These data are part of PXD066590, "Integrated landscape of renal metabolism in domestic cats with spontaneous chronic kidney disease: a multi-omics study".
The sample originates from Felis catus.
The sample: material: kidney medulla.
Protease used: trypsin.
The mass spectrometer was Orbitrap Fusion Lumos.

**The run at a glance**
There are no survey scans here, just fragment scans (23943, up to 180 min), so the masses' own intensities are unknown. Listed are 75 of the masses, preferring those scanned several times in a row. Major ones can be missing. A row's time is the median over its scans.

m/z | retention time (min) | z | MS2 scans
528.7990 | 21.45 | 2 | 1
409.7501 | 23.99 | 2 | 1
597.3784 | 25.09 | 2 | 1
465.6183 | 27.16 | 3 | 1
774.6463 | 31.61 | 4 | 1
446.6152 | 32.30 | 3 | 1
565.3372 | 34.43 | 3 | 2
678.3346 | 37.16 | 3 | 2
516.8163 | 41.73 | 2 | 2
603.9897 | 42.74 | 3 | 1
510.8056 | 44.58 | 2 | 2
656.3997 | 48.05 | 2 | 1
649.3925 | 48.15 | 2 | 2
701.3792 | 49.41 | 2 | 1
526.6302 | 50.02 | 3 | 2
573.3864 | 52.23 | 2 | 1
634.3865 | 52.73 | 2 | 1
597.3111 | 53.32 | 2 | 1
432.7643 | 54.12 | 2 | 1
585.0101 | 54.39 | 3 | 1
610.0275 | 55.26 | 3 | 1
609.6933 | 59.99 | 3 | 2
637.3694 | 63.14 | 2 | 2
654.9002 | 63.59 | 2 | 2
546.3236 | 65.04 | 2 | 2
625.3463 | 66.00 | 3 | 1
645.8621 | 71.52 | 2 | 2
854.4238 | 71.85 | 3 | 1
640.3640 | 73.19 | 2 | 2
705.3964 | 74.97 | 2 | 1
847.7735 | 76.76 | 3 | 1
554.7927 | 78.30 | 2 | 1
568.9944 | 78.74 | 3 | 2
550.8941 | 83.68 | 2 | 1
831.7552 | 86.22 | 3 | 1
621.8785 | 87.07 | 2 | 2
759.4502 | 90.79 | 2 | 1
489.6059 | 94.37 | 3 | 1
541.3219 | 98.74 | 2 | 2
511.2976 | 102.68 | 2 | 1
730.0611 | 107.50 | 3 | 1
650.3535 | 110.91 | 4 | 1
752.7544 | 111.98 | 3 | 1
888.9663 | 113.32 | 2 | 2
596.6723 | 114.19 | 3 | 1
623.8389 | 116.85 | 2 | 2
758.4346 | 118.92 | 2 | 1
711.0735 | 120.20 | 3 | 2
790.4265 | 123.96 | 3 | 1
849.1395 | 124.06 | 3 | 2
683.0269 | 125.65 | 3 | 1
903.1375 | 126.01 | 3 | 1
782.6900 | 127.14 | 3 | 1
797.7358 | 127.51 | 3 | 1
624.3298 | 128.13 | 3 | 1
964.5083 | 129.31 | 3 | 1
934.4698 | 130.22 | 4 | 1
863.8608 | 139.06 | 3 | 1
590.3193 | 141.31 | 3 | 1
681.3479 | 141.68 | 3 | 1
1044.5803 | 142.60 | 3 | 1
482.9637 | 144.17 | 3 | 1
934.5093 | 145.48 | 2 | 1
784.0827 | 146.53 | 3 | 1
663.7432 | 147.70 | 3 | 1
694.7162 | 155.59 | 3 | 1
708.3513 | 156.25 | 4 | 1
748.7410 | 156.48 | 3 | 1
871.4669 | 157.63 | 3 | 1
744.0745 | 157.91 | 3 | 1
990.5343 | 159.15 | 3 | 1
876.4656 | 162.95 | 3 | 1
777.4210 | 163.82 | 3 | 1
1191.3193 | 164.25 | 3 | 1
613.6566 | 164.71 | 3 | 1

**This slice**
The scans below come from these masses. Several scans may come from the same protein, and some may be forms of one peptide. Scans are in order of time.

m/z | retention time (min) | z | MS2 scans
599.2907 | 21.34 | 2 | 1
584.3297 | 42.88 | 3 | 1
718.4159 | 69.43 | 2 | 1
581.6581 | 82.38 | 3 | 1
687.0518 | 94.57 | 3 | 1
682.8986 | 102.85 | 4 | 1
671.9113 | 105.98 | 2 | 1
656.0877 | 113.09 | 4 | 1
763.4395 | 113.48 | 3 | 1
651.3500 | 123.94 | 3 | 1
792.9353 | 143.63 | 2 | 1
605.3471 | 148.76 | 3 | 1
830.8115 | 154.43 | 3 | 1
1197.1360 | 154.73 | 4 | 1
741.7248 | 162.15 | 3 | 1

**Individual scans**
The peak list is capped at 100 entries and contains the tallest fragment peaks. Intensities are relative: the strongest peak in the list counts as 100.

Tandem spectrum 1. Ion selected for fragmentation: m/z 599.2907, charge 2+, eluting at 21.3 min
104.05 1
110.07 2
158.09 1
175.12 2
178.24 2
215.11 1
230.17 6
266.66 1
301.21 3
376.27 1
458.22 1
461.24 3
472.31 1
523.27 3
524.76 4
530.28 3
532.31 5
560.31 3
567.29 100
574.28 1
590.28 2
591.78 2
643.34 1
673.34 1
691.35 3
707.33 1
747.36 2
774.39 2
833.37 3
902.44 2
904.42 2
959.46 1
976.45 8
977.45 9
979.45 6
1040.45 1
Best match: [+229.1629]-AC[+57.0215]VMM[+15.9949]QGR
Estimated probability: 0.65
Alternatives: [+229.1629]-AC[+57.0215]VM[+15.9949]MQGR, 0.25
From: Purine nucleoside phosphorylase (PNP, A0ABI7XWD4)
Marked peaks (best match):
parent-CH4SO^2+	567.29
cleaved tag	230.17
a3	532.31
b1	301.21
b3	560.31
y7-CH4SO	833.37
b4	691.35
b2	461.24
y1	175.12
b5-CH4SO	774.39
b6-CH4SO	902.44
parent-H2O^2+	590.28
y1-NH3	158.09
b7-CH4SO	959.46
M immonium	104.05
y5-CH4SO	574.28
y2-NH3	215.11
b4-H2O	673.34

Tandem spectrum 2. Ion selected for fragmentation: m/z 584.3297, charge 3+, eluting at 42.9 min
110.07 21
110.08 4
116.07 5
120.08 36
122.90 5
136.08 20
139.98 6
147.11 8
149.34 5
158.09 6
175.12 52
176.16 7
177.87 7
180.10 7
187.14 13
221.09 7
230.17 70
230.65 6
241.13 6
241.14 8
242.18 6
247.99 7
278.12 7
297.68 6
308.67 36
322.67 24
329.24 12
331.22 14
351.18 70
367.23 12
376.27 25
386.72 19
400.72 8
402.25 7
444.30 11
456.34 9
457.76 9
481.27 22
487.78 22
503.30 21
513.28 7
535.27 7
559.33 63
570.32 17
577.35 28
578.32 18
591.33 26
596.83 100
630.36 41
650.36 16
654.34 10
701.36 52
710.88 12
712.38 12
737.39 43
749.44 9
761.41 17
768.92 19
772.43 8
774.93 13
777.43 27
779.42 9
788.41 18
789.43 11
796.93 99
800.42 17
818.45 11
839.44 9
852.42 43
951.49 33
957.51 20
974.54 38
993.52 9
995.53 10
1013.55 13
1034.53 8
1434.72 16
Best match: [+229.1629]-TLDAFPSEK[+229.1629]ER
Estimated probability: 0.99
From: Serine/threonine-protein phosphatase CPPED1 (CPPED1, A0ABI7WIN5)
Marked peaks:
y8^2+	596.83
cleaved tag	230.17
b3	559.33
y1	175.12
b4	630.36
y6	974.54
F immonium	120.08
b5	777.43
y6^2+	487.78
y6-NH3	957.51
parent-H2O^3+	578.32
b1	331.22
y10^2+	710.88
b2	444.30
y9^2+	654.34
a5	749.44
y1-NH3	158.09

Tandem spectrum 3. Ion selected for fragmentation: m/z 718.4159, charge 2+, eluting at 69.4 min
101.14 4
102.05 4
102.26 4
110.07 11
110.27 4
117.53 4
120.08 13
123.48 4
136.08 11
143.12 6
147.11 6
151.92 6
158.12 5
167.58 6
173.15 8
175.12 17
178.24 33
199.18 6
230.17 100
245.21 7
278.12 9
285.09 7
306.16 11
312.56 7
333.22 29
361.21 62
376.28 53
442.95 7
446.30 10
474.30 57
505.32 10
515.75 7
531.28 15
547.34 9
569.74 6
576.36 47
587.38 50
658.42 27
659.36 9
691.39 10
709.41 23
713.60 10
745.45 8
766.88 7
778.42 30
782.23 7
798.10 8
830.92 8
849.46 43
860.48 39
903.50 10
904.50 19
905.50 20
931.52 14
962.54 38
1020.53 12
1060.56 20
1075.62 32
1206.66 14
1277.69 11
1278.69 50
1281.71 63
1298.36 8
Best match: [+229.1629]-MILASDAEK[+229.1629]
Estimated probability: 0.99
From: Inter-alpha-trypsin inhibitor heavy chain 4 (ITIH4, A0ABI7XZM6)
Marked peaks:
cleaved tag	230.17
b1	361.21
b2	474.30
y1	376.28
b3	587.38
y3	576.36
y6	849.46
b6	860.48
y7	962.54
y8	1075.62
y5	778.42
a1	333.22
b4	658.42
parent-H2O^2+	709.41
b8	1060.56
b7	931.52
a2	446.30
y4	691.39
y2	505.32
b5	745.45
E immonium	102.05

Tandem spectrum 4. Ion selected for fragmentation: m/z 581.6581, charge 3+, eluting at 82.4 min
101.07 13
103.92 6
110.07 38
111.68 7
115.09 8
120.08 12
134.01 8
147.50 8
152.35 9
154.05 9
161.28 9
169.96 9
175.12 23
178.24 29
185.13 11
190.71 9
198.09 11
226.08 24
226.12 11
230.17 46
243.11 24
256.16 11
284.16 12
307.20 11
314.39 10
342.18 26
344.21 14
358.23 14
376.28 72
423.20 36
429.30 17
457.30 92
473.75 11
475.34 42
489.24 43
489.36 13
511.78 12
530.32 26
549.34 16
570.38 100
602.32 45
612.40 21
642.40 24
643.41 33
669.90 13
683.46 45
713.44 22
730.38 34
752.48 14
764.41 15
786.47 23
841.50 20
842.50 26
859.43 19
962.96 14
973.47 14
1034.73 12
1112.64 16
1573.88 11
Best match: [+229.1629]-NILLSNEQLENAR
Estimated probability: 0.99
From: Sideroflexin-1 (SFXN1, A0ABI7ZSE8)
Marked peaks:
b3	570.38
b2	457.30
cleaved tag	230.17
y5	602.32
b4	683.46
y4	489.24
y6	730.38
y1	175.12
y7	859.43
a2	429.30
b1	344.21
y8	973.47
b5-H2O	752.48
Q immonium	101.07
Apparently also in the isolation window: [+229.1629]-EAVIAQISSHVK[+229.1629]/3 at m/z 580.69, with y1 376.28, y2 475.34, y3 612.40, b4 642.40, b5 713.44, y5 786.47, b6 841.50

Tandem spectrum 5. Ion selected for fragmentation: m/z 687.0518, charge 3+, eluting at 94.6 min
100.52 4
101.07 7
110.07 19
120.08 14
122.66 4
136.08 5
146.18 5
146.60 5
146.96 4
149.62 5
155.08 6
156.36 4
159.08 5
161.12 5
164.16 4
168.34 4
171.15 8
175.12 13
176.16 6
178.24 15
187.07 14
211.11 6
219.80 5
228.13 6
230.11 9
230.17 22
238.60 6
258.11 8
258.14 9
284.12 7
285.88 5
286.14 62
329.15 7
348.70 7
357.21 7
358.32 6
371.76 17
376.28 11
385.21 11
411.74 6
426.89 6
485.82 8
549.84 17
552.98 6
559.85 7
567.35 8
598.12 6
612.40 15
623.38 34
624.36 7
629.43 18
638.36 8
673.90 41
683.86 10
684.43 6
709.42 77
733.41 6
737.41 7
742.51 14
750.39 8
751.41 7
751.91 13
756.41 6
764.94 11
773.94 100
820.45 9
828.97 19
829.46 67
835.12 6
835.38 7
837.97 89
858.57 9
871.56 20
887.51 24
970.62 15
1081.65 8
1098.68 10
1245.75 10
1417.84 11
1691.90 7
Best match: ADVVQEATFQVELPK[+229.1629]R
Estimated probability: 0.99
From: Inter-alpha-trypsin inhibitor heavy chain 4 (ITIH4, A0ABI7XZM6)
Marked peaks:
y11^2+	773.94
y12^2+	837.97
y10^2+	709.42
y12-NH3^2+	829.46
b3	286.14
y9^2+	673.90
y8^2+	623.38
y13^2+	887.51
cleaved tag	230.17
y5	871.56
y12-H2O^2+	828.97
y3	629.43
y4^2+	371.76
y7^2+	549.84
y6	970.62
y3-NH3	612.40
F immonium	120.08
b2	187.07
y4	742.51
y1	175.12
y11-H2O^2+	764.94
b4	385.21
y10	1417.84
y7	1098.68
y8	1245.75
internal QE-CO	230.11
a3	258.14
y7-NH3	1081.65
internal QE	258.11
y6^2+	485.82
internal QEA	329.15
a4	357.21
Q immonium	101.07
internal VQ	228.13
a2	159.08

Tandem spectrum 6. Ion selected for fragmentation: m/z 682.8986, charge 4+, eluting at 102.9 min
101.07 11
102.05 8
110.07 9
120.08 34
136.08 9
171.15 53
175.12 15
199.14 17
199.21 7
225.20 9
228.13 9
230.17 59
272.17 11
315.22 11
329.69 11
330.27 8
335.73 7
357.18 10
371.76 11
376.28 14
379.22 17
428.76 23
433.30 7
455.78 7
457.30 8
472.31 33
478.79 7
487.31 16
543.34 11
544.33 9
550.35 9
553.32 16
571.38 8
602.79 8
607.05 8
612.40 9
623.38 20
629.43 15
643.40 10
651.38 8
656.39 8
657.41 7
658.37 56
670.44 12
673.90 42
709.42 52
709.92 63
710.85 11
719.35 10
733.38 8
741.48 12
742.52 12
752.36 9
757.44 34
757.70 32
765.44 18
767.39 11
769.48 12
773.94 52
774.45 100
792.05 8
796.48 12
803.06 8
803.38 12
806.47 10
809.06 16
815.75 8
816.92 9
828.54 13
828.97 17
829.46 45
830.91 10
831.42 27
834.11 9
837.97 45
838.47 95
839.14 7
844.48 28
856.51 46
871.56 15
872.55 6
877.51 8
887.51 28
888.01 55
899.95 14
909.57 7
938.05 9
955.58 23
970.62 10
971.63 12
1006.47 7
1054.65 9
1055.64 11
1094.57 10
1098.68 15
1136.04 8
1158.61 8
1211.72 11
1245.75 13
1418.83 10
Relative to scan 5, the neutral mass is about 669.43 Da heavier. The peaks in common include scan 5's y7, y8, y8^2+, y9^2+, y10^2+, y11^2+, y12^2+ and y13^2+. Shifted by that mass: scan 5's b2 to 856.51 (b6 here), b3 to 955.58 (b7 here), b4 to 1054.65 (b8 here).
Best match: VVNK[+229.1629]ADVVQEATFQVELPK[+229.1629]R
Estimated probability: 0.99
From: Inter-alpha-trypsin inhibitor heavy chain 4 (ITIH4, A0ABI7XZM6)
Marked peaks:
y10^2+ 13C	709.92
cleaved tag	230.17
internal NK[+229.1629]AD	658.37
y13^2+ 13C	888.01
a2	171.15
y11^2+	773.94
y10^2+	709.42
b6	856.51
y12^2+	837.97
y12-NH3^2+	829.46
y9^2+	673.90
F immonium	120.08
y13^2+	887.51
b7	955.58
b6^2+	428.76
y8^2+	623.38
y11-NH3^2+	765.44
b2	199.14
y12-H2O^2+	828.97
y5	871.56
y3	629.43
y1	175.12
y7	1098.68
y8	1245.75
b5	741.48
b4	670.44
y4	742.52
Q immonium	101.07
y4^2+	371.76
internal NK[+229.1629]A	543.34
y3^2+	315.22
y6	970.62
internal VQE	357.18
internal K[+229.1629]ADV	643.40
b8	1054.65
internal K[+229.1629]AD	544.33
y3-NH3	612.40
internal VNK[+229.1629]	571.38
E immonium	102.05
b4^2+	335.73

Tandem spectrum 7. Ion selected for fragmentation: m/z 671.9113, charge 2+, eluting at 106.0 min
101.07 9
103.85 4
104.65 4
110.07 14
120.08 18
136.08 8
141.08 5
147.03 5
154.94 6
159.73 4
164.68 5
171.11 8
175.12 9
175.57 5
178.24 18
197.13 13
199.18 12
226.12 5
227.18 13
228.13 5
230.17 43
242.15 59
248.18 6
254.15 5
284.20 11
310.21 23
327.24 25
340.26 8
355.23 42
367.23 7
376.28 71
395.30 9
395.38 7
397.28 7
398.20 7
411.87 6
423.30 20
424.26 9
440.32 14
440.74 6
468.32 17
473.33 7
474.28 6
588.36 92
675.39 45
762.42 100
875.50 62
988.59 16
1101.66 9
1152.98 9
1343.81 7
Best match: AGLLLLSSPDK[+229.1629]
Estimated probability: 0.99
From: Inter-alpha-trypsin inhibitor heavy chain 4 (ITIH4, A0ABI7XZM6)
Marked peaks:
y5	762.42
y3	588.36
y1	376.28
y6	875.50
b3	242.15
y4	675.39
cleaved tag	230.17
b4	355.23
a4	327.24
b5	468.32
y7	988.59
a5	440.32
internal LL	227.18
internal LL-CO	199.18
internal GLL	284.20
a2	101.07
y8	1101.66
internal LLL	340.26
internal GL	171.11
internal GLLL	397.28
y2-NH3	474.28

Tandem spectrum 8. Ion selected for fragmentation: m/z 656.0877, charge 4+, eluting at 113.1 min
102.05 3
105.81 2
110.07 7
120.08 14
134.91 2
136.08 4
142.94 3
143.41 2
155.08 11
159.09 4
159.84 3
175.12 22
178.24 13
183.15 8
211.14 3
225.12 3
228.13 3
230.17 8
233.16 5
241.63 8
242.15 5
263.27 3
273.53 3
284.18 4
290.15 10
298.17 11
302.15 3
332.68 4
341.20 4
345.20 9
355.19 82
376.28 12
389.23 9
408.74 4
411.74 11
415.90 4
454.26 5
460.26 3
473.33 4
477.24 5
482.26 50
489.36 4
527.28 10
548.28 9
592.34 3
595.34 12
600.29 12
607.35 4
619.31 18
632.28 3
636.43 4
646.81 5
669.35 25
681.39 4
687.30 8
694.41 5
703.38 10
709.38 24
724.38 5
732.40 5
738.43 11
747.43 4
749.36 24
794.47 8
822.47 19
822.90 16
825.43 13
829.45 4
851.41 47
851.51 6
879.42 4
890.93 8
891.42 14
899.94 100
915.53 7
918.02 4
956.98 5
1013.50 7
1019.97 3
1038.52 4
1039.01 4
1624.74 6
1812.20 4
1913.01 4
Best match: [+229.1629]-DHINLPGFC[+57.0215]GLNPLRGPNEDR via the M+1 peak
Estimated probability: 0.99
From: Purine nucleoside phosphorylase (PNP, A0ABI7XWD4)
Marked peaks:
y16^2+	899.94
b4^2+	355.19
b2	482.26
y15^2+	851.41
y12^2+	669.35
b4	709.38
y13^2+	749.36
y1	175.12
b5	822.47
y14^2+	822.90
y16-NH3^2+	891.42
F immonium	120.08
b3	595.34
y16^3+	600.29
b3^2+	298.17
internal PG	155.08
b5^2+	411.74
y2	290.15
y9^2+	527.28
b1	345.20
cleaved tag	230.17
a5	794.47
b2^2+	241.63
internal LP-CO	183.15
y6	687.30
y16-H2O^2+	890.93
H immonium	110.07
y18^2+	1013.50
a2	454.26
a4	681.39
E immonium	102.05
internal PGFC[+57.0215]GL	632.28
internal PGF	302.15
b6^2+	460.26
internal LP	211.14
internal IN	228.13

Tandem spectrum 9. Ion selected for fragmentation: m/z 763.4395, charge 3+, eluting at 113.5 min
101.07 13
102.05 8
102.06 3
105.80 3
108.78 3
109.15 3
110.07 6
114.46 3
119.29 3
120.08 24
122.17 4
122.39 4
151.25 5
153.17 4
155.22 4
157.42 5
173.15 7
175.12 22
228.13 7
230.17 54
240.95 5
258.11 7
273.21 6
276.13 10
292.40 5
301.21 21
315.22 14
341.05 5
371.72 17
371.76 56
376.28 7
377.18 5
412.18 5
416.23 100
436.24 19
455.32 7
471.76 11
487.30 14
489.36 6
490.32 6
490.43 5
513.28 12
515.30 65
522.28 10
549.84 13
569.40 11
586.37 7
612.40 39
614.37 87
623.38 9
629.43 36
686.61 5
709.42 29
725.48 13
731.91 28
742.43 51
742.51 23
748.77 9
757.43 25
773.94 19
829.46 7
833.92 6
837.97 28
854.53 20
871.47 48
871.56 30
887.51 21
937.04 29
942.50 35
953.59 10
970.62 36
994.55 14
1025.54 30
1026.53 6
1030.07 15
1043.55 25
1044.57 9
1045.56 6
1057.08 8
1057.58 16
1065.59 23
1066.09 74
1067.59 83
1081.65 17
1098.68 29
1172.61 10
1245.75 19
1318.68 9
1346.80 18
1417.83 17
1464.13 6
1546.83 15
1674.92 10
Compared with scan 5, the neutral mass is about 229.16 Da heavier. The peaks in common include that scan's y7^2+, y8, y8^2+, y10, y10^2+, y11^2+, y12^2+ and y13^2+. Moved by the same mass: scan 5's b2 to 416.23, b3 to 515.30, b4 to 614.37.
Best match: [+229.1629]-ADVVQEATFQVELPK[+229.1629]R
Estimated probability: 0.99
From: Inter-alpha-trypsin inhibitor heavy chain 4 (ITIH4, A0ABI7XZM6)
Marked peaks:
b2	416.23
b4	614.37
b3	515.30
y4^2+	371.76
cleaved tag	230.17
b5	742.43
b6	871.47
y3-NH3	612.40
y6	970.62
y3	629.43
b7	942.50
b8-H2O	1025.54
y5	871.56
y7	1098.68
y10^2+	709.42
y14^2+	937.04
y12^2+	837.97
parent-H2O^3+	757.43
b8	1043.55
F immonium	120.08
y4	742.51
y1	175.12
y13^2+	887.51
b1	301.21
y5-NH3	854.53
y8	1245.75
y11^2+	773.94
y9	1346.80
y10	1417.83
y7-NH3	1081.65
y3^2+	315.22
a3	487.30
y15^2+	994.55
y4-NH3	725.48
y7^2+	549.84
Q immonium	101.07
y12	1674.92
internal FQ	276.13
y6-NH3	953.59
b9-H2O	1172.61
y8^2+	623.38
b10	1318.68
E immonium	102.05
internal VQ	228.13
y12-NH3^2+	829.46
a4	586.37
internal PK[+229.1629]	455.32
internal QE	258.11
b8-NH3	1026.53
a1	273.21
internal TFQ	377.18

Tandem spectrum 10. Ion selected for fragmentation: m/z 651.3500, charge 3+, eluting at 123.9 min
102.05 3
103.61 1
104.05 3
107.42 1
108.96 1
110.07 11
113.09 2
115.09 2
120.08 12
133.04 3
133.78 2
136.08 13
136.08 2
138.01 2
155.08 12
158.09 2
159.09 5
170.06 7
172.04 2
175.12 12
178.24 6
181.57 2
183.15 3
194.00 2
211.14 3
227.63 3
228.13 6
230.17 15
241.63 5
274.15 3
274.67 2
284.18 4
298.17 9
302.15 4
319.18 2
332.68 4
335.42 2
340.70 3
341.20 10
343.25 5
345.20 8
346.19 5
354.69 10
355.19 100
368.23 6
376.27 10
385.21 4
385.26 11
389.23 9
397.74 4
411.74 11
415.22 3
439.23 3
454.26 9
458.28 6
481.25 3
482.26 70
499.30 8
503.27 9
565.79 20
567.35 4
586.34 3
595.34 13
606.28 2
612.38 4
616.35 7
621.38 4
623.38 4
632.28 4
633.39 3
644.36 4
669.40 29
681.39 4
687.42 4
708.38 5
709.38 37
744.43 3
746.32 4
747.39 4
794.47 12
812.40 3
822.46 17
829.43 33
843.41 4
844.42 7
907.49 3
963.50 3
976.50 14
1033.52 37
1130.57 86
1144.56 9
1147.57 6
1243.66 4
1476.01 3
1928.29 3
Best match: [+229.1629]-DHINLPGFC[+57.0215]GLNPLR
Estimated probability: 0.99
From: Purine nucleoside phosphorylase (PNP, A0ABI7XWD4)
Marked peaks:
b4^2+	355.19
y10	1130.57
b2	482.26
b4	709.38
y9	1033.52
y7	829.43
y6	669.40
y10^2+	565.79
b5	822.46
cleaved tag	230.17
y8	976.50
b3	595.34
y1	175.12
a5	794.47
F immonium	120.08
internal PG	155.08
b5^2+	411.74
H immonium	110.07
y3	385.26
a2	454.26
b3^2+	298.17
b1	345.20
y4	499.30
y3-NH3	368.23
internal IN	228.13
b4-H2O^2+	346.19
b2^2+	241.63
y11	1243.66
internal PGFC[+57.0215]GL	632.28
internal PGF	302.15
a4	681.39
a3	567.35
y5	612.38
y7-NH3	812.40
internal LP-CO	183.15
y7^2+	415.22
internal LP	211.14
C(cam) immonium	133.04
y1-NH3	158.09

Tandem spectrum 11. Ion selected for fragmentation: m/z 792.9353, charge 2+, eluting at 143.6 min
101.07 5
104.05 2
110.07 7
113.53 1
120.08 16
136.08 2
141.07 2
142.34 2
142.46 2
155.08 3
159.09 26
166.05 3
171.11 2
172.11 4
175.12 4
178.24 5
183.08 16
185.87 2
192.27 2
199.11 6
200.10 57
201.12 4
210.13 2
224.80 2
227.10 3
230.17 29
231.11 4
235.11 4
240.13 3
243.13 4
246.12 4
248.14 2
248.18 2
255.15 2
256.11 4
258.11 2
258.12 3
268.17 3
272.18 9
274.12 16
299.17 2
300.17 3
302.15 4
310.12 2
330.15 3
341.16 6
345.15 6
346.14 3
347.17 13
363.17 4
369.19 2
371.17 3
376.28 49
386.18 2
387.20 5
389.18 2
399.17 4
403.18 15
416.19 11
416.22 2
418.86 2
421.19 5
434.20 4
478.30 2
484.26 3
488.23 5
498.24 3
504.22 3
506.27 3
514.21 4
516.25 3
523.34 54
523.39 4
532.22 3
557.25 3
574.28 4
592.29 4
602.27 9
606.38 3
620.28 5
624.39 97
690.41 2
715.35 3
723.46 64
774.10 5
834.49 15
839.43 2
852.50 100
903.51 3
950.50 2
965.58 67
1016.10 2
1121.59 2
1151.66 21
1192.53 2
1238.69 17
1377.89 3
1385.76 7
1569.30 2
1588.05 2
Best match: AQFSWIEVTFK[+229.1629]
Estimated probability: 0.99
From: Inter-alpha-trypsin inhibitor heavy chain 4 (ITIH4, A0ABI7XZM6)
Marked peaks:
y5	852.50
y3	624.39
y6	965.58
y4	723.46
b2	200.10
y2	523.34
y1	376.28
cleaved tag	230.17
W immonium	159.09
y7	1151.66
y8	1238.69
internal SW	274.12
F immonium	120.08
b2-NH3	183.08
internal FSW-H2O	403.18
y5-H2O	834.49
b3	347.17
b4-H2O	416.19
internal WI-CO	272.18
b5-H2O	602.27
y9	1385.76
internal QFS-H2O	345.15
internal FSW	421.19
Q immonium	101.07
b5	620.28
internal SWI	387.20
internal FS	235.11
internal SW-CO	246.12
a5	592.29
a2	172.11
b4	434.20
internal IE	243.13
internal QFS	363.17
internal SW-H2O	256.11
internal VT	201.12
b6-H2O	715.35
internal SWIE	516.25
internal WI	300.17
y3-H2O	606.38
b3-NH3	330.15
internal SWI-H2O	369.19

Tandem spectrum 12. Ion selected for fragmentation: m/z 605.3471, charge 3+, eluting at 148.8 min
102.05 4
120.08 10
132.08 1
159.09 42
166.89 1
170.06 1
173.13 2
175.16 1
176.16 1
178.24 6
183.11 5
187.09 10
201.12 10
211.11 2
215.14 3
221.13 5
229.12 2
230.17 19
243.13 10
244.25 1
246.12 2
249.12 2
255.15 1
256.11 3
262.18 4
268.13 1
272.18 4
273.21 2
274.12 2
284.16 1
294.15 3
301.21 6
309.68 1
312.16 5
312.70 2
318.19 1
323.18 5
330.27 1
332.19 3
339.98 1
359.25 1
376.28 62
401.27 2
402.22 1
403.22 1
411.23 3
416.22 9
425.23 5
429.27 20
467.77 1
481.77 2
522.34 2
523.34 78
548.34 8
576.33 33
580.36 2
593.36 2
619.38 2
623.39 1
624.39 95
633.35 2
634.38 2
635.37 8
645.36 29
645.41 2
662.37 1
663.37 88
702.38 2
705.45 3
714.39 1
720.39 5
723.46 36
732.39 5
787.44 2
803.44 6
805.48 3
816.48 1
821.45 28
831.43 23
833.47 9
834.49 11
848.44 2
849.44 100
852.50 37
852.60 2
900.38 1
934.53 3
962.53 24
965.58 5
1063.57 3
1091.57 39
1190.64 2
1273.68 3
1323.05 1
Relative to scan 11, this peptide measures about 229.16 Da heavier. Shared peaks include scan 11's y1, y2, y3, y4, y5 and y6. Shifted by that mass: scan 11's b2 to 429.27, b3 to 576.33, b4 to 663.37, b5 to 849.44.
Best match: [+229.1629]-AQFSWIEVTFK[+229.1629]
Estimated probability: 0.99
From: Inter-alpha-trypsin inhibitor heavy chain 4 (ITIH4, A0ABI7XZM6)
Marked peaks:
b5	849.44
y3	624.39
b4	663.37
y2	523.34
y1	376.28
W immonium	159.09
b7	1091.57
y5	852.50
y4	723.46
b3	576.33
b4-H2O	645.36
a5	821.45
b6	962.53
b5-H2O	831.43
b2	429.27
cleaved tag	230.17
y5-H2O	834.49
internal IE	243.13
F immonium	120.08
internal VT	201.12
a3	548.34
a4	635.37
b1	301.21
internal VT-H2O	183.11
internal TF-CO	221.13
y6	965.58
E immonium	102.05
y2^2+	262.18
internal SW-H2O	256.11
a7	1063.57
internal IE-CO	215.14
y4-H2O	705.45
b9-H2O	1273.68
a6	934.53
a2	401.27
internal TF	249.12
internal EV	229.12
internal VT-CO	173.13
internal SW	274.12
a1	273.21
b8	1190.64
internal EV-H2O	211.11
y3^2+	312.70
internal SW-CO	246.12
y1-NH3	359.25

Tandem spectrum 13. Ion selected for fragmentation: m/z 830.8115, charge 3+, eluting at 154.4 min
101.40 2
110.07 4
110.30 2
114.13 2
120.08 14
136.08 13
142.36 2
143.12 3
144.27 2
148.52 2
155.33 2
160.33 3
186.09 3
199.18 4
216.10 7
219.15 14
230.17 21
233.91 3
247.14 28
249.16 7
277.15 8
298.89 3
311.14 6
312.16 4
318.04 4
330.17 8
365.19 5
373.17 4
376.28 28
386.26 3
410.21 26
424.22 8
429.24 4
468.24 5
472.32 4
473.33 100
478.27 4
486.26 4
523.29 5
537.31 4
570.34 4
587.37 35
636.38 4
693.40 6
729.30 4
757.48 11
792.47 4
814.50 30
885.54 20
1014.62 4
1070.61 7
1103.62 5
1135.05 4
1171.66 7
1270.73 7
Best match: VFYLLGVDTLVVTNAAGGLNPK[+229.1629]
Estimated probability: 0.99
From: Purine nucleoside phosphorylase (PNP, A0ABI7XWD4)
Marked peaks:
y2	473.33
y3	587.37
y6	814.50
b2	247.14
y1	376.28
b3	410.21
cleaved tag	230.17
y7	885.54
a2	219.15
F immonium	120.08
Y immonium	136.08
y5	757.48
internal YL	277.15
internal DTL	330.17
internal FYL	424.22
y10	1171.66
y11	1270.73
internal YL-CO	249.16
internal TN	216.10
y9	1070.61
b6	693.40
internal FY	311.14
b10-H2O	1103.62
b4	523.29
b7	792.47
y3-NH3	570.34
internal FYLL	537.31
internal DTL-H2O	312.16
internal GVDT	373.17
b5	636.38
internal VDTL	429.24
internal NA	186.09

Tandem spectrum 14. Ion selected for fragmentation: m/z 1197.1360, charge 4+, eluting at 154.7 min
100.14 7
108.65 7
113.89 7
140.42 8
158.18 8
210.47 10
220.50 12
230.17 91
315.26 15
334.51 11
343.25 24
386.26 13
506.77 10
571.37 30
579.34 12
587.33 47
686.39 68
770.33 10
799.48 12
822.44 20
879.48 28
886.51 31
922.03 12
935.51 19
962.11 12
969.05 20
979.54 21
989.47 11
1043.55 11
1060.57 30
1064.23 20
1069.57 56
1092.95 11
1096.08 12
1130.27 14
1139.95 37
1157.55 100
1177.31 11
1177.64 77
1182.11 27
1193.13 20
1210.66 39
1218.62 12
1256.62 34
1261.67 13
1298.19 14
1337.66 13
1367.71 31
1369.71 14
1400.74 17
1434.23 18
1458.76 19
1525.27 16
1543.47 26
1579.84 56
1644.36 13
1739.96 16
Best match: [+229.1629]-ILDDLSPRDQFNLISFSGDATQWK[+229.1629]PLLVPASAEDVNQAR
Estimated probability: 0.90
From: Inter-alpha-trypsin inhibitor heavy chain 4 (ITIH4, A0ABI7XZM6)
Marked peaks:
y11	1157.55
cleaved tag	230.17
b4	686.39
y15	1579.84
b24^3+	1069.57
y5	587.33
y12	1256.62
b6	886.51
b3	571.37
b19^2+	1182.11
b1	343.25
b12^2+	822.44
y16^2+	969.05
b14^2+	935.51
y25^2+	1458.76
a1	315.26
y22^2+	1298.19
y13	1369.71
b5	799.48
b17^2+	1096.08
b27^3+	1177.31
b16-H2O^2+	1043.55
y9	989.47

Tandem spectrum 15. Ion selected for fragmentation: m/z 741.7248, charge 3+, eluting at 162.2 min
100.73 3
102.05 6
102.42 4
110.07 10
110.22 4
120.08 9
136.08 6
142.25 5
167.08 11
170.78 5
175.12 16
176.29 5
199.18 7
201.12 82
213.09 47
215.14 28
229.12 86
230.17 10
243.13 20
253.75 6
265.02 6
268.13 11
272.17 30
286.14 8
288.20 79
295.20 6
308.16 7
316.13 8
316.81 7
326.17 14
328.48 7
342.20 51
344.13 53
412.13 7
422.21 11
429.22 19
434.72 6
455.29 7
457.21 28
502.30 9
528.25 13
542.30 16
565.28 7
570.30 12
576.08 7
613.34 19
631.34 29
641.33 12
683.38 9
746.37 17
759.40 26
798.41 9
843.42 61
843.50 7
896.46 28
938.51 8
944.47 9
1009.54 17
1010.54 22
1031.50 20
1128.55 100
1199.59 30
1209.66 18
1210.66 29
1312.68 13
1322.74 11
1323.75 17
Best match: DLLLPDMLLAPSTPDEVDLR
Estimated probability: 0.99
From: Inter-alpha-trypsin inhibitor heavy chain 4 (ITIH4, A0ABI7XZM6)
Marked peaks:
y10	1128.55
b2	229.12
a2	201.12
y2	288.20
y7	843.42
internal PDM	344.13
b3	342.20
internal PD	213.09
y11	1199.59
y5	631.34
internal LPDM	457.21
y9	1031.50
y6	746.37
y1	175.12
internal LPD	326.17
y12	1312.68
internal PDMLLA	641.33
internal PDMLL	570.30
y7^2+	422.21
internal PST-H2O	268.13
y8	944.47
y4	502.30
b7	798.41
internal PST	286.14
b4	455.29
E immonium	102.05

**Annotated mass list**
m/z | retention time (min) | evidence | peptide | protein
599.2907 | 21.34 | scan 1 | [+229.1629]-AC[+57.0215]VMM[+15.9949]QGR (site uncertain) | PNP
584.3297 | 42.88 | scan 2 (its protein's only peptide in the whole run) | [+229.1629]-TLDAFPSEK[+229.1629]ER | CPPED1 (rests on one peptide)
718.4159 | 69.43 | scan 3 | [+229.1629]-MILASDAEK[+229.1629] | ITIH4
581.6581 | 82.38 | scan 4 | [+229.1629]-NILLSNEQLENAR | SFXN1
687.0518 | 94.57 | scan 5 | ADVVQEATFQVELPK[+229.1629]R | ITIH4
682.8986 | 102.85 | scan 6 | VVNK[+229.1629]ADVVQEATFQVELPK[+229.1629]R | ITIH4
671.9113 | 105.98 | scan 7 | AGLLLLSSPDK[+229.1629] | ITIH4
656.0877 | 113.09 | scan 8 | [+229.1629]-DHINLPGFC[+57.0215]GLNPLRGPNEDR via the M+1 peak | PNP
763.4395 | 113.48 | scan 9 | [+229.1629]-ADVVQEATFQVELPK[+229.1629]R | ITIH4
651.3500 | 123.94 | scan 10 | [+229.1629]-DHINLPGFC[+57.0215]GLNPLR | PNP
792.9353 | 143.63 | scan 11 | AQFSWIEVTFK[+229.1629] | ITIH4
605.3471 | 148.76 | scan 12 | [+229.1629]-AQFSWIEVTFK[+229.1629] | ITIH4
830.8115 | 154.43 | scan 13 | VFYLLGVDTLVVTNAAGGLNPK[+229.1629] | PNP
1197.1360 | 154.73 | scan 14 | [+229.1629]-ILDDLSPRDQFNLISFSGDATQWK[+229.1629]PLLVPASAEDVNQAR | ITIH4
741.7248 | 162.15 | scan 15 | DLLLPDMLLAPSTPDEVDLR | ITIH4

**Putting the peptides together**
- Scans 1, 8, 10 and 13: 4 peptides of Purine nucleoside phosphorylase (PNP, A0ABI7XWD4). These scans cover residues 91-98, 116-137 and 148-168 of its 303 residues.
- Scans 3, 5, 6, 7, 9, 11, 12, 14 and 15: 7 peptides of Inter-alpha-trypsin inhibitor heavy chain 4 (ITIH4, A0ABI7XZM6). These scans cover residues 112-131, 354-392, 614-622, 726-745, 836-846 and 890-900 of its 988 residues.